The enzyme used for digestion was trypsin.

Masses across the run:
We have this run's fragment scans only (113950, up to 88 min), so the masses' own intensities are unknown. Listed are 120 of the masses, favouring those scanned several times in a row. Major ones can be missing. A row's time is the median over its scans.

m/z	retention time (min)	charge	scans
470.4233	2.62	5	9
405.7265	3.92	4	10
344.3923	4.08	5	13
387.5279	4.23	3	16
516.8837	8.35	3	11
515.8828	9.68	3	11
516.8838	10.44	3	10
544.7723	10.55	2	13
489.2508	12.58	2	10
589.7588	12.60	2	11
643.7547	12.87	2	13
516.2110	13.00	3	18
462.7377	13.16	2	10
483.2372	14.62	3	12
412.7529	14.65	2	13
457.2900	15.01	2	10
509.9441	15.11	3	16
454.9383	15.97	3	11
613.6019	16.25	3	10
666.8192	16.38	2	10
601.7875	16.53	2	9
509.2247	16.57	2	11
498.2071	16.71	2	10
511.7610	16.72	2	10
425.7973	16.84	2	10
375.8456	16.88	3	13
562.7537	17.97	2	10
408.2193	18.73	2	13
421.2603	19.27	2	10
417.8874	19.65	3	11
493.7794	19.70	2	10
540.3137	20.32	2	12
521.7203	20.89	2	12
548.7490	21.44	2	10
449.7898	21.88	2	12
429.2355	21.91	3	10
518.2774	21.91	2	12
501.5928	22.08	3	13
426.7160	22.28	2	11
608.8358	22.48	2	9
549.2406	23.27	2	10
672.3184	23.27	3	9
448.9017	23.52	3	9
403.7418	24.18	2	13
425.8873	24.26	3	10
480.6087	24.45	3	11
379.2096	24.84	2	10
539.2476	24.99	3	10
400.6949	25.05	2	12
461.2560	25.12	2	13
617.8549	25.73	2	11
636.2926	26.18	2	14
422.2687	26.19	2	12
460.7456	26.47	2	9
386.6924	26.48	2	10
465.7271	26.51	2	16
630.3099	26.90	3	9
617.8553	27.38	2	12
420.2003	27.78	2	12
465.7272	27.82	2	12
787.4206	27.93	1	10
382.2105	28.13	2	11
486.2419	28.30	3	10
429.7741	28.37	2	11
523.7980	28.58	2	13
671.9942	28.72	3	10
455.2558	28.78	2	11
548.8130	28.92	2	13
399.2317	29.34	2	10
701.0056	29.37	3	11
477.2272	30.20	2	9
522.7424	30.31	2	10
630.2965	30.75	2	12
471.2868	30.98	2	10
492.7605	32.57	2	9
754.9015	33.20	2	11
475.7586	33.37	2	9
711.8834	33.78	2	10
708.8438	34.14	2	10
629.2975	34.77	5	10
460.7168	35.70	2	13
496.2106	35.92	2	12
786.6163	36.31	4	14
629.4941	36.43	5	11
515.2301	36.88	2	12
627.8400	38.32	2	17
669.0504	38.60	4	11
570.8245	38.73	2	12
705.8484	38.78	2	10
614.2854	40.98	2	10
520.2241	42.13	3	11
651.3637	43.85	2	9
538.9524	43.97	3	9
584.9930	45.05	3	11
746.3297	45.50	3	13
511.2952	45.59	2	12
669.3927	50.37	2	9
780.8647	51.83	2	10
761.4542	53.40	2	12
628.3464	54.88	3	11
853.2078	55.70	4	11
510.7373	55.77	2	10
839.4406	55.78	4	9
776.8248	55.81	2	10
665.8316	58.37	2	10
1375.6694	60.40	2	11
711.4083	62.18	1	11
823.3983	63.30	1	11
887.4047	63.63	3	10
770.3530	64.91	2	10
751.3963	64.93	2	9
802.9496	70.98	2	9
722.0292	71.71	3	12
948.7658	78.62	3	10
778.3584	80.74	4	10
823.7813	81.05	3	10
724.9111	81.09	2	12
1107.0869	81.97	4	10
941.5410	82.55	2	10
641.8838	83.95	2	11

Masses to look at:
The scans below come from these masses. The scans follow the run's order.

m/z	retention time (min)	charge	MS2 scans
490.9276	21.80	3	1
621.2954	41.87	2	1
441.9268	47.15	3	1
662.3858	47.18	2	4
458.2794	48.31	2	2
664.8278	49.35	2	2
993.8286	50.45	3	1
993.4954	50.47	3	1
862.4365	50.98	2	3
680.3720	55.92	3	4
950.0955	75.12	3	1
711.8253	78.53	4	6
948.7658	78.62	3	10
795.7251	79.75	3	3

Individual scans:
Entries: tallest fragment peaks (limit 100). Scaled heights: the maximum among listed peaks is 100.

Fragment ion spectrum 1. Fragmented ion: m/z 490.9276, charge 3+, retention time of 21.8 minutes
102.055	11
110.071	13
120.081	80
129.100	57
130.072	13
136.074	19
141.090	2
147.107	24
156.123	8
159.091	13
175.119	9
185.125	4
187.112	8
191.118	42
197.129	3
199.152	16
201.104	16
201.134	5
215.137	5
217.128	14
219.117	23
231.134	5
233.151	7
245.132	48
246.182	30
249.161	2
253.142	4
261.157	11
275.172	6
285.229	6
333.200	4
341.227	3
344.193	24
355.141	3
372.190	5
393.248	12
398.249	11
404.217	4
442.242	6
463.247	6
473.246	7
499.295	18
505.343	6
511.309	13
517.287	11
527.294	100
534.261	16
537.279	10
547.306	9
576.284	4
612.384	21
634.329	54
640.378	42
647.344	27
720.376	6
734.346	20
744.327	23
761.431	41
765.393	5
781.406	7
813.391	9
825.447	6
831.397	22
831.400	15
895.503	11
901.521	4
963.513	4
Explained peaks: 102.055 is imm. E; 159.091 is imm. W; 191.118 is b4-NH3++; 261.157 is y2; 341.227 is b3; 372.190 is y3-H2O; 398.249 is b4; 527.294 is b5; 576.284 is y4; 612.384 is a6; 640.378 is b6; 734.346 is y6; 813.391 is y7-H2O; 831.400 is y7; 895.503 is b9
Best hit: RLAGELPTGWENK (confident)

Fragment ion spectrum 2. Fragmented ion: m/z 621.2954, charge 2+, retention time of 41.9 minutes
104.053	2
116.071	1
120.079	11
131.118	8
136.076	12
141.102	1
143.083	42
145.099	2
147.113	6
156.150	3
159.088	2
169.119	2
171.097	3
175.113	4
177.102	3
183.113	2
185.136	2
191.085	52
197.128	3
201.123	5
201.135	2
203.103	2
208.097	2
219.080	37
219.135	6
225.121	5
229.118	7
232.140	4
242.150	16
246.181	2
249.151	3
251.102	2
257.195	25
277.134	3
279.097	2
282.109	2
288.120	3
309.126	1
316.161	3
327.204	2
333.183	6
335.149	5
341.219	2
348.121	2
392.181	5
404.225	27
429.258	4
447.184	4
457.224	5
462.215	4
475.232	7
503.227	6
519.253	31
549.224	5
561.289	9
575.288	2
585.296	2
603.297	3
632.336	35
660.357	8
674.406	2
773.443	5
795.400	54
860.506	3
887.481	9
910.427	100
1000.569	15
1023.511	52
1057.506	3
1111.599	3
Explained peaks: 104.053 is imm. M; 136.076 is imm. Y; 191.085 is a2; 201.123 is int. ID-CO; 219.080 is b2; 229.118 is int. ID; 232.140 is y2; 251.102 is int. DY-CO; 279.097 is int. DY; 288.120 is int. DAT; 316.161 is y3-NH3; 392.181 is int. IDY; 404.225 is y4; 519.253 is y5; 632.336 is y6; 795.400 is y7; 910.427 is y8; 1023.511 is y9
Best hit: SMIDYLDATGR (confident)
Looks chimeric with: LQINLVVEDAK (2+), giving 147.113 is y1; 242.150 is b2; 561.289 is y5; 660.357 is y6; 773.443 is y7; 887.481 is y8; 1000.569 is y9

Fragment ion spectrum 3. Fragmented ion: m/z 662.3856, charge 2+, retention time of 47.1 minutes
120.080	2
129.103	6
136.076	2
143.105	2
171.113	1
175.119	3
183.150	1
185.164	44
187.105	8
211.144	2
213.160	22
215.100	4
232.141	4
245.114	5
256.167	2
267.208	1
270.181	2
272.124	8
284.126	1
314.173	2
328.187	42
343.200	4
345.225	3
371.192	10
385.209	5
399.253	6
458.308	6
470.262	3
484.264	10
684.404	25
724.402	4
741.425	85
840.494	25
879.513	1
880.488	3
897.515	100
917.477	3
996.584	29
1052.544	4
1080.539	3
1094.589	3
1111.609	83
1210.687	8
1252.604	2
Explained peaks: 171.113 is int. LG; 175.119 is y1; 185.164 is a2; 213.160 is b2; 232.141 is y2; 256.167 is int. VGV; 272.124 is int. DVG; 284.126 is int. GPE; 314.173 is int. VDV; 328.187 is b3; 345.225 is y3; 371.192 is int. VDVG; 458.308 is y4; 684.404 is y6; 724.402 is y7-NH3; 741.425 is y7; 840.494 is y8; 880.488 is y9-NH3; 897.515 is y9; 996.584 is y10; 1094.589 is y11-NH3; 1111.609 is y11; 1210.687 is y12
Best hit: IVDVGVGPELLGR (confident)

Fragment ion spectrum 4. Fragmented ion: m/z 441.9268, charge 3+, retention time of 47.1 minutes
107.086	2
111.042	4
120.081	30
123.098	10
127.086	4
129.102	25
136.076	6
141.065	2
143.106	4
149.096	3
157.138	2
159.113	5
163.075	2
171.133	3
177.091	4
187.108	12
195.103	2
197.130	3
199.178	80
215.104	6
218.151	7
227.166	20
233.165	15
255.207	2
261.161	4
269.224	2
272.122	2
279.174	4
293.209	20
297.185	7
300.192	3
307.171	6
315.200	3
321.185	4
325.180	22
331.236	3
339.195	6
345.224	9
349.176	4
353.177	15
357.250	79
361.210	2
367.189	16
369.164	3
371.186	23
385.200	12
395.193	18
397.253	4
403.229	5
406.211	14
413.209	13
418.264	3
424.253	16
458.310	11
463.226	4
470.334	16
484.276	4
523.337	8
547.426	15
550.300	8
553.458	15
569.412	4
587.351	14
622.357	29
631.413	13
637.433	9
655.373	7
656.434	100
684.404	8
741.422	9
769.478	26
Same neutral mass as scan 3, at another charge and at about the same time. Shared peaks include scan 3's y3, y4, y6 and y7.
Explained peaks: 300.192 is a3; 345.224 is y3; 458.310 is y4; 484.276 is b5; 587.351 is y5; 622.357 is b7-H2O; 684.404 is y6; 741.422 is y7
Best hit: IVDVGVGPELLGR (fairly confident)

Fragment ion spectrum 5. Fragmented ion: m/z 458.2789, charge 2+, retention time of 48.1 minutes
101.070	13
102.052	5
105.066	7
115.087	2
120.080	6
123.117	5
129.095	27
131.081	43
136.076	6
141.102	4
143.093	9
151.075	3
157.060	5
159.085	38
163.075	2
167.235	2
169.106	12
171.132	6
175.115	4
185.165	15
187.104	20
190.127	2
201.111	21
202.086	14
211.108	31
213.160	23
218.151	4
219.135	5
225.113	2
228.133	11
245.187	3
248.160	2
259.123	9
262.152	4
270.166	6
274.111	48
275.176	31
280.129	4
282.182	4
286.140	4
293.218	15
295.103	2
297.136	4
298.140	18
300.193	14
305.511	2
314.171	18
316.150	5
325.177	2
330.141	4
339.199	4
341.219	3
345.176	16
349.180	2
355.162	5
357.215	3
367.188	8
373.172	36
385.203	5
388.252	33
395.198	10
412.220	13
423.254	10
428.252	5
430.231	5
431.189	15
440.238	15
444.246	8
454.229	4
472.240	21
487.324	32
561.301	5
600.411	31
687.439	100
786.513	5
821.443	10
Explained peaks: 211.108 is b2-H2O; 218.151 is y2; 275.176 is y3; 282.182 is int. VSL-H2O; 298.140 is b3-H2O; 300.193 is int. VSL; 316.150 is b3; 341.219 is int. VIGA; 388.252 is y4; 487.324 is y5; 600.411 is y6; 687.439 is y7; 786.513 is y8
Best hit: [Acetyl]-SVSLVIGAK (confident)

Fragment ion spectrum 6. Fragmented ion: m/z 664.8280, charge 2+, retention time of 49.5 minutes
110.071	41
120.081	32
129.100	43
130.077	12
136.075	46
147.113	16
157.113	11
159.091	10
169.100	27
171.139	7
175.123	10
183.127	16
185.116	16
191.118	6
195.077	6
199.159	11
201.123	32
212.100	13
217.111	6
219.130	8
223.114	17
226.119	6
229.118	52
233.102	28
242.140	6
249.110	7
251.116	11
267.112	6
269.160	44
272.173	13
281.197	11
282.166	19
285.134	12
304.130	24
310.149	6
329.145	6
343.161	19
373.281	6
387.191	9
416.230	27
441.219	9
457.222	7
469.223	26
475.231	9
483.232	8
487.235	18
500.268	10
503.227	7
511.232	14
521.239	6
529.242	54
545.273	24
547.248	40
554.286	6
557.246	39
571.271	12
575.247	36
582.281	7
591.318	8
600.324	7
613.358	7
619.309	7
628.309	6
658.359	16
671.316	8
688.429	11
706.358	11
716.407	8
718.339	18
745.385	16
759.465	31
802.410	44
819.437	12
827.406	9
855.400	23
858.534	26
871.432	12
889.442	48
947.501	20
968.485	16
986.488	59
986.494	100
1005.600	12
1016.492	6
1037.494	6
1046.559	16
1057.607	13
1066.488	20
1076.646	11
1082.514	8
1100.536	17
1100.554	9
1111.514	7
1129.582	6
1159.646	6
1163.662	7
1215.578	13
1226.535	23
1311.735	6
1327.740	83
Explained peaks: 110.071 is imm. H; 120.081 is imm. F; 201.123 is a2; 229.118 is b2; 269.160 is y2; 329.145 is int. PSGS; 343.161 is b3; 387.191 is int. GSLE; 416.230 is y3; 545.273 is y4; 571.271 is int. PSGSLE; 658.359 is y5; 745.385 is y6; 802.410 is y7; 871.432 is y8-H2O; 889.442 is y8; 968.485 is y9-H2O; 986.494 is y9; 1082.514 is y10-H2O; 1100.536 is y10; 1215.578 is y11
Best hit: LDNPSGSLEFHL (confident)

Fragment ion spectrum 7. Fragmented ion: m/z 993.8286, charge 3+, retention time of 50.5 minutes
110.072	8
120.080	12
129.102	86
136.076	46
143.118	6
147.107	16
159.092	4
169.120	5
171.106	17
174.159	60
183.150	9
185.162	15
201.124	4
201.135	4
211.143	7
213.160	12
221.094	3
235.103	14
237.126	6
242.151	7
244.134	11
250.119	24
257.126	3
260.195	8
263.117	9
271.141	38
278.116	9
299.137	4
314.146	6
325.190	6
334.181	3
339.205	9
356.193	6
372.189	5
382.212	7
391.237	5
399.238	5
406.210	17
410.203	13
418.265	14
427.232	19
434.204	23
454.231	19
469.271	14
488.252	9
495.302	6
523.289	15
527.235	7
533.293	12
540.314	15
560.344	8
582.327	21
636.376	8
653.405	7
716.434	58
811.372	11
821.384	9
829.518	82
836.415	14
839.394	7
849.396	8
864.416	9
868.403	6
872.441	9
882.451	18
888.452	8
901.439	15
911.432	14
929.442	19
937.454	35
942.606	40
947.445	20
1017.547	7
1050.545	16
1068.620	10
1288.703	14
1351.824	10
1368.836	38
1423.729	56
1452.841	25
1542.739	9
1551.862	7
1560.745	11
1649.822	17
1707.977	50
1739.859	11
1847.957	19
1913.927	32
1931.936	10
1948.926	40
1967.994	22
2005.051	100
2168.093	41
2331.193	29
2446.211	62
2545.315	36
Explained peaks: 129.102 is a2; 136.076 is imm. Y; 201.124 is y4-NH3++; 260.195 is y2; 271.141 is b3; 339.205 is int. PLQ; 372.189 is int. QDK; 406.210 is a4; 418.265 is y4; 434.204 is b4; 454.231 is int. PLQD; 533.293 is y5; 582.327 is int. PLQDK; 811.372 is b7; 836.415 is y8; 937.454 is y9; 1050.545 is y10; 1423.729 is y13; 1649.822 is y15-NH3; 2005.051 is y18; 2168.093 is y19; 2331.193 is b20; 2446.211 is b21; 2545.315 is y22
Best hit: GVNYVDYYPLQDKPYLITTSDDGTIK at M+1 (fairly confident)

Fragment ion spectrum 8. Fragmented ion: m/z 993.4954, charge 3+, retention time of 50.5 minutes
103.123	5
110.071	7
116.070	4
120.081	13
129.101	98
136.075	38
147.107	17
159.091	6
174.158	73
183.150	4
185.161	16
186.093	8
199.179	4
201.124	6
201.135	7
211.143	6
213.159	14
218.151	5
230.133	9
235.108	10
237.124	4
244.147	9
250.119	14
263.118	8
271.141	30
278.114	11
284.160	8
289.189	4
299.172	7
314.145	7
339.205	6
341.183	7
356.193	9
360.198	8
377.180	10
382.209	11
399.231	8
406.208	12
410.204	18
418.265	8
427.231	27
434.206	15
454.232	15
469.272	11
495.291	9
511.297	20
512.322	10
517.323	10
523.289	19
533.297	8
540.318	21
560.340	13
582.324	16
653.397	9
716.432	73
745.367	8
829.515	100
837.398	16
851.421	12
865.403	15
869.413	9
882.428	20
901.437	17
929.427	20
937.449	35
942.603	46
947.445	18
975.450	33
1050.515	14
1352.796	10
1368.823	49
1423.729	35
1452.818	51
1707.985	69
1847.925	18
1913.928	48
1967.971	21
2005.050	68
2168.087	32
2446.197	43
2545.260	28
Explained peaks: 129.101 is a2; 136.075 is imm. Y; 201.124 is y4-NH3++; 271.141 is b3; 339.205 is int. PLQ; 341.183 is int. DKP; 377.180 is int. VNY; 406.208 is a4; 418.265 is y4; 434.206 is b4; 454.232 is int. PLQD; 533.297 is y5; 582.324 is int. PLQDK; 937.449 is y9; 1050.515 is y10; 1423.729 is y13; 2005.050 is y18; 2168.087 is y19; 2446.197 is b21; 2545.260 is y22
Best hit: GVNYVDYYPLQDKPYLITTSDDGTIK (fairly confident)

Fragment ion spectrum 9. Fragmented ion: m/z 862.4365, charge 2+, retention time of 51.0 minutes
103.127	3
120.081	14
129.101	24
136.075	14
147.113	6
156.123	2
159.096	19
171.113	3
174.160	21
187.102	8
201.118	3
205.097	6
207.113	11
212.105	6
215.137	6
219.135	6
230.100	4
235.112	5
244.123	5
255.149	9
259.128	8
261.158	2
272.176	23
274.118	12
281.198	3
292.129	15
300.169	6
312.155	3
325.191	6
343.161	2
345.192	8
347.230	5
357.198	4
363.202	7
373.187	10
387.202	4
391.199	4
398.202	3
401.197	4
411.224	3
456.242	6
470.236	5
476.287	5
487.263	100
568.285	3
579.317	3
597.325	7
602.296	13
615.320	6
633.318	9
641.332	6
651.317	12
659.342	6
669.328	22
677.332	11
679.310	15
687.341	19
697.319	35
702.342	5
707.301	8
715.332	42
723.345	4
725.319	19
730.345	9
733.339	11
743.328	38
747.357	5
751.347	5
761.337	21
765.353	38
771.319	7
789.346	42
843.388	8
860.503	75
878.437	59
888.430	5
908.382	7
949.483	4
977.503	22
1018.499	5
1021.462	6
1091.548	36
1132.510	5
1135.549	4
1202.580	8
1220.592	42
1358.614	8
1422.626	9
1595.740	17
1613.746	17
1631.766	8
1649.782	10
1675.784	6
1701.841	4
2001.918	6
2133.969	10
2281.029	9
Explained peaks: 120.081 is imm. F; 136.075 is imm. Y; 205.097 is b2; 274.118 is b3-H2O; 292.129 is b3; 343.161 is int. ENV; 363.202 is a4; 373.187 is b4-H2O; 391.199 is b4; 456.242 is int. VLEN; 470.236 is y4-NH3; 487.263 is y4; 602.296 is y5; 615.320 is b6-H2O; 633.318 is b6; 730.345 is b7-NH3; 765.353 is y6; 878.437 is y7; 977.503 is y8; 1091.548 is y9; 1202.580 is y10-H2O; 1220.592 is y10
Best hit: FGSVLENVIYDPNTR (confident)

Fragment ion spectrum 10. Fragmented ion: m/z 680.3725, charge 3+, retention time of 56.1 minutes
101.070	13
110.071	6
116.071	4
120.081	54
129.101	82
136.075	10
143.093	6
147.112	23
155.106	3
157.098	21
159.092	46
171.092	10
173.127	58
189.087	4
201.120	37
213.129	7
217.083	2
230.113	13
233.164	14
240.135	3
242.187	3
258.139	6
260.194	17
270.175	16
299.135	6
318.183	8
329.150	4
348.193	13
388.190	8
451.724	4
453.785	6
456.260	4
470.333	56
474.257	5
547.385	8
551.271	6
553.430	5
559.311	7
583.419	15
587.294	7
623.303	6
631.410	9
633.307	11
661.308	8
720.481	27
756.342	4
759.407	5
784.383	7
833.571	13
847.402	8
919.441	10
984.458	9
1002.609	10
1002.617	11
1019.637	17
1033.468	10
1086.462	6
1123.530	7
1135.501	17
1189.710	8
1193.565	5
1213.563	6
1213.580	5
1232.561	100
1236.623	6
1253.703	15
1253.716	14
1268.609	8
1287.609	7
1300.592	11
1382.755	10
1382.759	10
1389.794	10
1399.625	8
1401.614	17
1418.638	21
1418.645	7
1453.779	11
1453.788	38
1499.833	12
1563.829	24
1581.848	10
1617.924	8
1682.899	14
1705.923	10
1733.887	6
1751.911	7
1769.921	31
Explained peaks: 101.070 is imm. Q; 110.071 is imm. H; 129.101 is a2; 147.112 is y1; 157.098 is b2; 159.092 is imm. W; 242.187 is a3; 260.194 is y2; 470.333 is y4; 583.419 is y5; 720.481 is y6; 833.571 is y7; 1002.617 is y8-NH3; 1019.637 is y8; 1189.710 is y10-CH4SO; 1253.703 is y10; 1382.755 is y11; 1389.794 is y12-CH4SO; 1453.788 is y12; 1563.829 is y13-H2O; 1581.848 is y13; 1682.899 is y14; 1705.923 is y15-CH4SO; 1751.911 is y15-H2O; 1769.921 is y15
Best hit: GVISTQAESM[Oxidation]WIHLPIIK (confident)

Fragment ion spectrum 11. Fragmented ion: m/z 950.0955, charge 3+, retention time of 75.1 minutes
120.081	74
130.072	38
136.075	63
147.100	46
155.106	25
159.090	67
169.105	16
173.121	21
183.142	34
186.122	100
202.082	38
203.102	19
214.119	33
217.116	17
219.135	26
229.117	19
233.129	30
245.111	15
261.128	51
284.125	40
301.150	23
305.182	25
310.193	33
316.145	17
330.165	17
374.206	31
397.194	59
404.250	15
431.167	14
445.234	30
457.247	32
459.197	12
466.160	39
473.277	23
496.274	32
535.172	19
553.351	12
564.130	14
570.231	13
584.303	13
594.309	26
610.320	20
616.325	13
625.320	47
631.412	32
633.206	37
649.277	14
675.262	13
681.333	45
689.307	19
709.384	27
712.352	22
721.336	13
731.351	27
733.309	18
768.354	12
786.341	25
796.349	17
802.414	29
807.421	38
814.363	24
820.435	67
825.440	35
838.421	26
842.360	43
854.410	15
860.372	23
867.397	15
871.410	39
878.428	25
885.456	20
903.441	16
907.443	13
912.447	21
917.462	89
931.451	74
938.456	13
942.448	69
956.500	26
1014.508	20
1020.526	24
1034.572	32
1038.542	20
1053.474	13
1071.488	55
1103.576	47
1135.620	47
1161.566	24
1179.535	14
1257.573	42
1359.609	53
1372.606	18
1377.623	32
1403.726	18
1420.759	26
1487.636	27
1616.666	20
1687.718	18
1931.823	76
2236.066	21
Explained peaks: 120.081 is imm. F; 136.075 is imm. Y; 159.090 is imm. W; 233.129 is a2; 261.128 is b2; 330.165 is int. SIE; 374.206 is b3; 457.247 is y3; 473.277 is b4; 594.309 is y4; 675.262 is int. PFAEDD; 681.333 is y5; 871.410 is y6; 917.462 is b8; 942.448 is y7; 1014.508 is b9; 1053.474 is y8-H2O; 1071.488 is y8; 1161.566 is b10; 1257.573 is y9; 1372.606 is y10; 1487.636 is y11; 1616.666 is y12; 1687.718 is y13; 1931.823 is y15
Best hit: YPIVSIEDPFAEDDWEAW[Trp->Kynurenin]SHFYK (fairly confident)

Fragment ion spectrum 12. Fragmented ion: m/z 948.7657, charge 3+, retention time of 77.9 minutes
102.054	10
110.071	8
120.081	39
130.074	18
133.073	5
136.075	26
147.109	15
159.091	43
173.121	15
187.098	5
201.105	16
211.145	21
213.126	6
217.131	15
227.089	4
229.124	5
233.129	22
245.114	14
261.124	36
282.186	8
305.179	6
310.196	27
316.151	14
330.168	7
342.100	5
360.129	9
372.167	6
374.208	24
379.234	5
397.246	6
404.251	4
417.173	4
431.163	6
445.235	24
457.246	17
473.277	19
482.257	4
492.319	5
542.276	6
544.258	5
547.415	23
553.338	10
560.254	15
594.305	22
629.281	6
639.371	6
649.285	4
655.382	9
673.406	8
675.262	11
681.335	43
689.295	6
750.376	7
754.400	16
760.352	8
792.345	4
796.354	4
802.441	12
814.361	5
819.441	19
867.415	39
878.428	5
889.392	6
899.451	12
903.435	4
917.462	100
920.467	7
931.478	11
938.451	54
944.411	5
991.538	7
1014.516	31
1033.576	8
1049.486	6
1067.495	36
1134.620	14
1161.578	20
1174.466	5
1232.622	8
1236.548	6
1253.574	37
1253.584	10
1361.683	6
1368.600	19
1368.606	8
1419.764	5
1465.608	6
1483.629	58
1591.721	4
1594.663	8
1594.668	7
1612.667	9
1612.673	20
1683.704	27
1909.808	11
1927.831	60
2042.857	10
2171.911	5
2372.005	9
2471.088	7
Against scan 11, this peptide measures about 3.99 Da lighter. Recurring here: that scan's b3, b4, b8, b9, b10, y3, y4 and y5. Moved by the same mass: that scan's y6 to 867.415, y7 to 938.451, y8 to 1067.495, y9 to 1253.574, y10 to 1368.600.
Explained peaks: 102.054 is imm. E; 110.071 is imm. H; 120.081 is imm. F; 136.075 is imm. Y; 159.091 is imm. W; 211.145 is int. PI; 229.124 is y3++; 233.129 is a2; 261.124 is b2; 330.168 is int. SIE; 372.167 is int. SHF; 374.208 is b3; 397.246 is int. PIVS; 457.246 is y3; 473.277 is b4; 594.305 is y4; 639.371 is int. PIVSIE; 655.382 is b6-H2O; 675.262 is int. PFAEDD; 681.335 is y5; 802.441 is b7; 867.415 is y6; 899.451 is b8-H2O; 917.462 is b8; 938.451 is y7; 1014.516 is b9; 1049.486 is y8-H2O; 1067.495 is y8; 1161.578 is b10; 1232.622 is b11; 1236.548 is y9-NH3; 1253.574 is y9; 1368.600 is y10; 1465.608 is y11-H2O; 1483.629 is y11; 1591.721 is b14; 1594.663 is y12-H2O; 1612.673 is y12; 1683.704 is y13; 1909.808 is y15-H2O; 1927.831 is y15; 2042.857 is y16; 2171.911 is y17; 2372.005 is y19; 2471.088 is y20
Best hit: YPIVSIEDPFAEDDWEAWSHFYK (confident)

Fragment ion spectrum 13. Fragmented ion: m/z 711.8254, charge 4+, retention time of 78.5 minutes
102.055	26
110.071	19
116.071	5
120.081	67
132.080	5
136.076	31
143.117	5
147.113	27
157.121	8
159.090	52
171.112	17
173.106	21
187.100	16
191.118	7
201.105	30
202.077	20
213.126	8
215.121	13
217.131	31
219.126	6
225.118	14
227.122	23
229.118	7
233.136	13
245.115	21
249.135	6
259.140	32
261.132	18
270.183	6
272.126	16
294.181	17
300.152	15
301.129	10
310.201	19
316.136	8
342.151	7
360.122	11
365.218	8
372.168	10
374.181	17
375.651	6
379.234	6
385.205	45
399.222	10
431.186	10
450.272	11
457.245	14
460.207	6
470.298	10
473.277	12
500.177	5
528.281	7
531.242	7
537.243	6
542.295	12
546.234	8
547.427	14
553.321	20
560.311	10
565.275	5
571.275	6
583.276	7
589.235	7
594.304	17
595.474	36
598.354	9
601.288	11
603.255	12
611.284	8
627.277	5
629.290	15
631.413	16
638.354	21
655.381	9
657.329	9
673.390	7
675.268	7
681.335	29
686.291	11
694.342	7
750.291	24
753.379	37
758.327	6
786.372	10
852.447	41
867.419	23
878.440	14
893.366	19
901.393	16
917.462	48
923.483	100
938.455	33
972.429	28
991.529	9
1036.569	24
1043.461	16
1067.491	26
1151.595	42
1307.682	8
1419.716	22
The same neutral mass as scan 12, in a different charge state. The peaks in common include scan 12's b4, b8, y3, y4, y5, y6, y7 and y8.
Explained peaks: 102.055 is imm. E; 110.071 is imm. H; 120.081 is imm. F; 136.076 is imm. Y; 147.113 is y1; 159.090 is imm. W; 372.168 is int. SHF; 457.245 is y3; 473.277 is b4; 542.295 is b5-H2O; 560.311 is b5; 594.304 is y4; 655.381 is b6-H2O; 673.390 is b6; 675.268 is int. PFAEDD; 681.335 is y5; 867.419 is y6; 917.462 is b8; 938.455 is y7; 1067.491 is y8
Best hit: YPIVSIEDPFAEDDWEAWSHFYK (confident)
Looks chimeric with: LLPWFDGM[Oxidation]LAADEEYFAK (3+), giving 365.218 is y3; 528.281 is y4; 657.329 is y5; 786.372 is y6; 901.393 is y7; 972.429 is y8

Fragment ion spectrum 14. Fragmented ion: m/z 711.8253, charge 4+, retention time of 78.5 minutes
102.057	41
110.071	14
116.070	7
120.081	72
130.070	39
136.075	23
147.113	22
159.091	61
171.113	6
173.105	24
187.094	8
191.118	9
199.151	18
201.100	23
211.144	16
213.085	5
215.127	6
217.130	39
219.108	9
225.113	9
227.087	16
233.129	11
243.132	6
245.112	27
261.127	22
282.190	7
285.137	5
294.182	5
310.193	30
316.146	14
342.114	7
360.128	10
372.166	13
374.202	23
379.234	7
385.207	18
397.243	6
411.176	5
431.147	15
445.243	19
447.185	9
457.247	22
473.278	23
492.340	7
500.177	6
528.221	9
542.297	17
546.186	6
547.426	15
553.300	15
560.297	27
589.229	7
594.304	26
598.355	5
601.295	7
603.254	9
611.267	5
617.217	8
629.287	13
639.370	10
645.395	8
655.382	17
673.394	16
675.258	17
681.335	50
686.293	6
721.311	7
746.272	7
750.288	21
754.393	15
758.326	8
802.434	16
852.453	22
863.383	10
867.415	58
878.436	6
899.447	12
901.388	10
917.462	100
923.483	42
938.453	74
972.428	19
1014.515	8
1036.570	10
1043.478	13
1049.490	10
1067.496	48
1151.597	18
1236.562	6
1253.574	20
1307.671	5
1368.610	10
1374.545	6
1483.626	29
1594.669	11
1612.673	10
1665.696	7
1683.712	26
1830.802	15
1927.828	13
The same precursor as scan 13 and at about the same time. The peaks in common include that scan's b8, y1, y3, y4, y5, y6, y7 and y8.
Explained peaks: 110.071 is imm. H; 120.081 is imm. F; 136.075 is imm. Y; 147.113 is y1; 159.091 is imm. W; 211.144 is int. PI; 213.085 is int. DP; 233.129 is a2; 243.132 is int. IE; 261.127 is b2; 285.137 is int. HF; 372.166 is int. SHF; 397.243 is int. PIVS; 411.176 is int. WSH; 457.247 is y3; 473.278 is b4; 542.297 is b5-H2O; 546.186 is int. EDDW; 594.304 is y4; 639.370 is int. PIVSIE; 645.395 is a6; 655.382 is b6-H2O; 673.394 is b6; 675.258 is int. PFAEDD; 681.335 is y5; 802.434 is b7; 867.415 is y6; 899.447 is b8-H2O; 917.462 is b8; 938.453 is y7; 1014.515 is b9; 1049.490 is y8-H2O; 1067.496 is y8; 1236.562 is y9-NH3; 1253.574 is y9; 1368.610 is y10; 1483.626 is y11; 1594.669 is y12-H2O; 1612.673 is y12; 1665.696 is y13-H2O; 1683.712 is y13; 1927.828 is y15
Best hit: YPIVSIEDPFAEDDWEAWSHFYK (confident)

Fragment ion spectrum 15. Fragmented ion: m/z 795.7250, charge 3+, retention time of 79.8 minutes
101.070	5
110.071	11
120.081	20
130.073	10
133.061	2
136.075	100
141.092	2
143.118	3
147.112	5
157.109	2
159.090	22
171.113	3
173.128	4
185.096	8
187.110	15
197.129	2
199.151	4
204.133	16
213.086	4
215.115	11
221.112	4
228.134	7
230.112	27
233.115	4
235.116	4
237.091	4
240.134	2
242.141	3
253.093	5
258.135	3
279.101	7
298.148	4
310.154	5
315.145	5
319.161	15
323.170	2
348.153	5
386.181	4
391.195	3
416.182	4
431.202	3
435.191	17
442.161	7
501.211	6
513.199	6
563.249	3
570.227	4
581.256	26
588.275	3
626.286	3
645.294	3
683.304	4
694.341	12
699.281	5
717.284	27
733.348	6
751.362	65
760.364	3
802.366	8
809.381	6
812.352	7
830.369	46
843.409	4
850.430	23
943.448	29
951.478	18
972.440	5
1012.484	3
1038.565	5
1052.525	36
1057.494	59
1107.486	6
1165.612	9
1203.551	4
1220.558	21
Explained peaks: 110.071 is imm. H; 120.081 is imm. F; 136.075 is imm. Y; 143.118 is int. GL-CO; 147.112 is y1; 171.113 is int. GL; 187.110 is y2-NH3; 204.133 is y2; 228.134 is int. LN; 253.093 is int. HD; 319.161 is y3; 386.181 is b3; 391.195 is int. LNY; 416.182 is y4-H2O; 501.211 is b4; 563.249 is y5-H2O; 581.256 is y5; 694.341 is y6; 717.284 is b6; 733.348 is y7-H2O; 751.362 is y7; 812.352 is b7-H2O; 830.369 is b7; 850.430 is y8; 943.448 is b8; 951.478 is y9; 1052.525 is y10; 1057.494 is b9; 1165.612 is y11; 1220.558 is b10
Best hit: FTHDTDILNYLTTVGLFDDGK (confident)

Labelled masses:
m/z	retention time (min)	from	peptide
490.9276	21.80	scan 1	RLAGELPTGWENK
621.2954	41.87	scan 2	SMIDYLDATGR
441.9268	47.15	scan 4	IVDVGVGPELLGR
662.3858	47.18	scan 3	IVDVGVGPELLGR
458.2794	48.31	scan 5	[Acetyl]-SVSLVIGAK
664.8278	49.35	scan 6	LDNPSGSLEFHL
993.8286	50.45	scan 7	GVNYVDYYPLQDKPYLITTSDDGTIK at M+1
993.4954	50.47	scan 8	GVNYVDYYPLQDKPYLITTSDDGTIK
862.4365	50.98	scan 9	FGSVLENVIYDPNTR
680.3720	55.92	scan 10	GVISTQAESM[Oxidation]WIHLPIIK
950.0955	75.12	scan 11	YPIVSIEDPFAEDDWEAW[Trp->Kynurenin]SHFYK
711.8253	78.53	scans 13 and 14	YPIVSIEDPFAEDDWEAWSHFYK
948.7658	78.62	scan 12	YPIVSIEDPFAEDDWEAWSHFYK
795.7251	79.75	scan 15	FTHDTDILNYLTTVGLFDDGK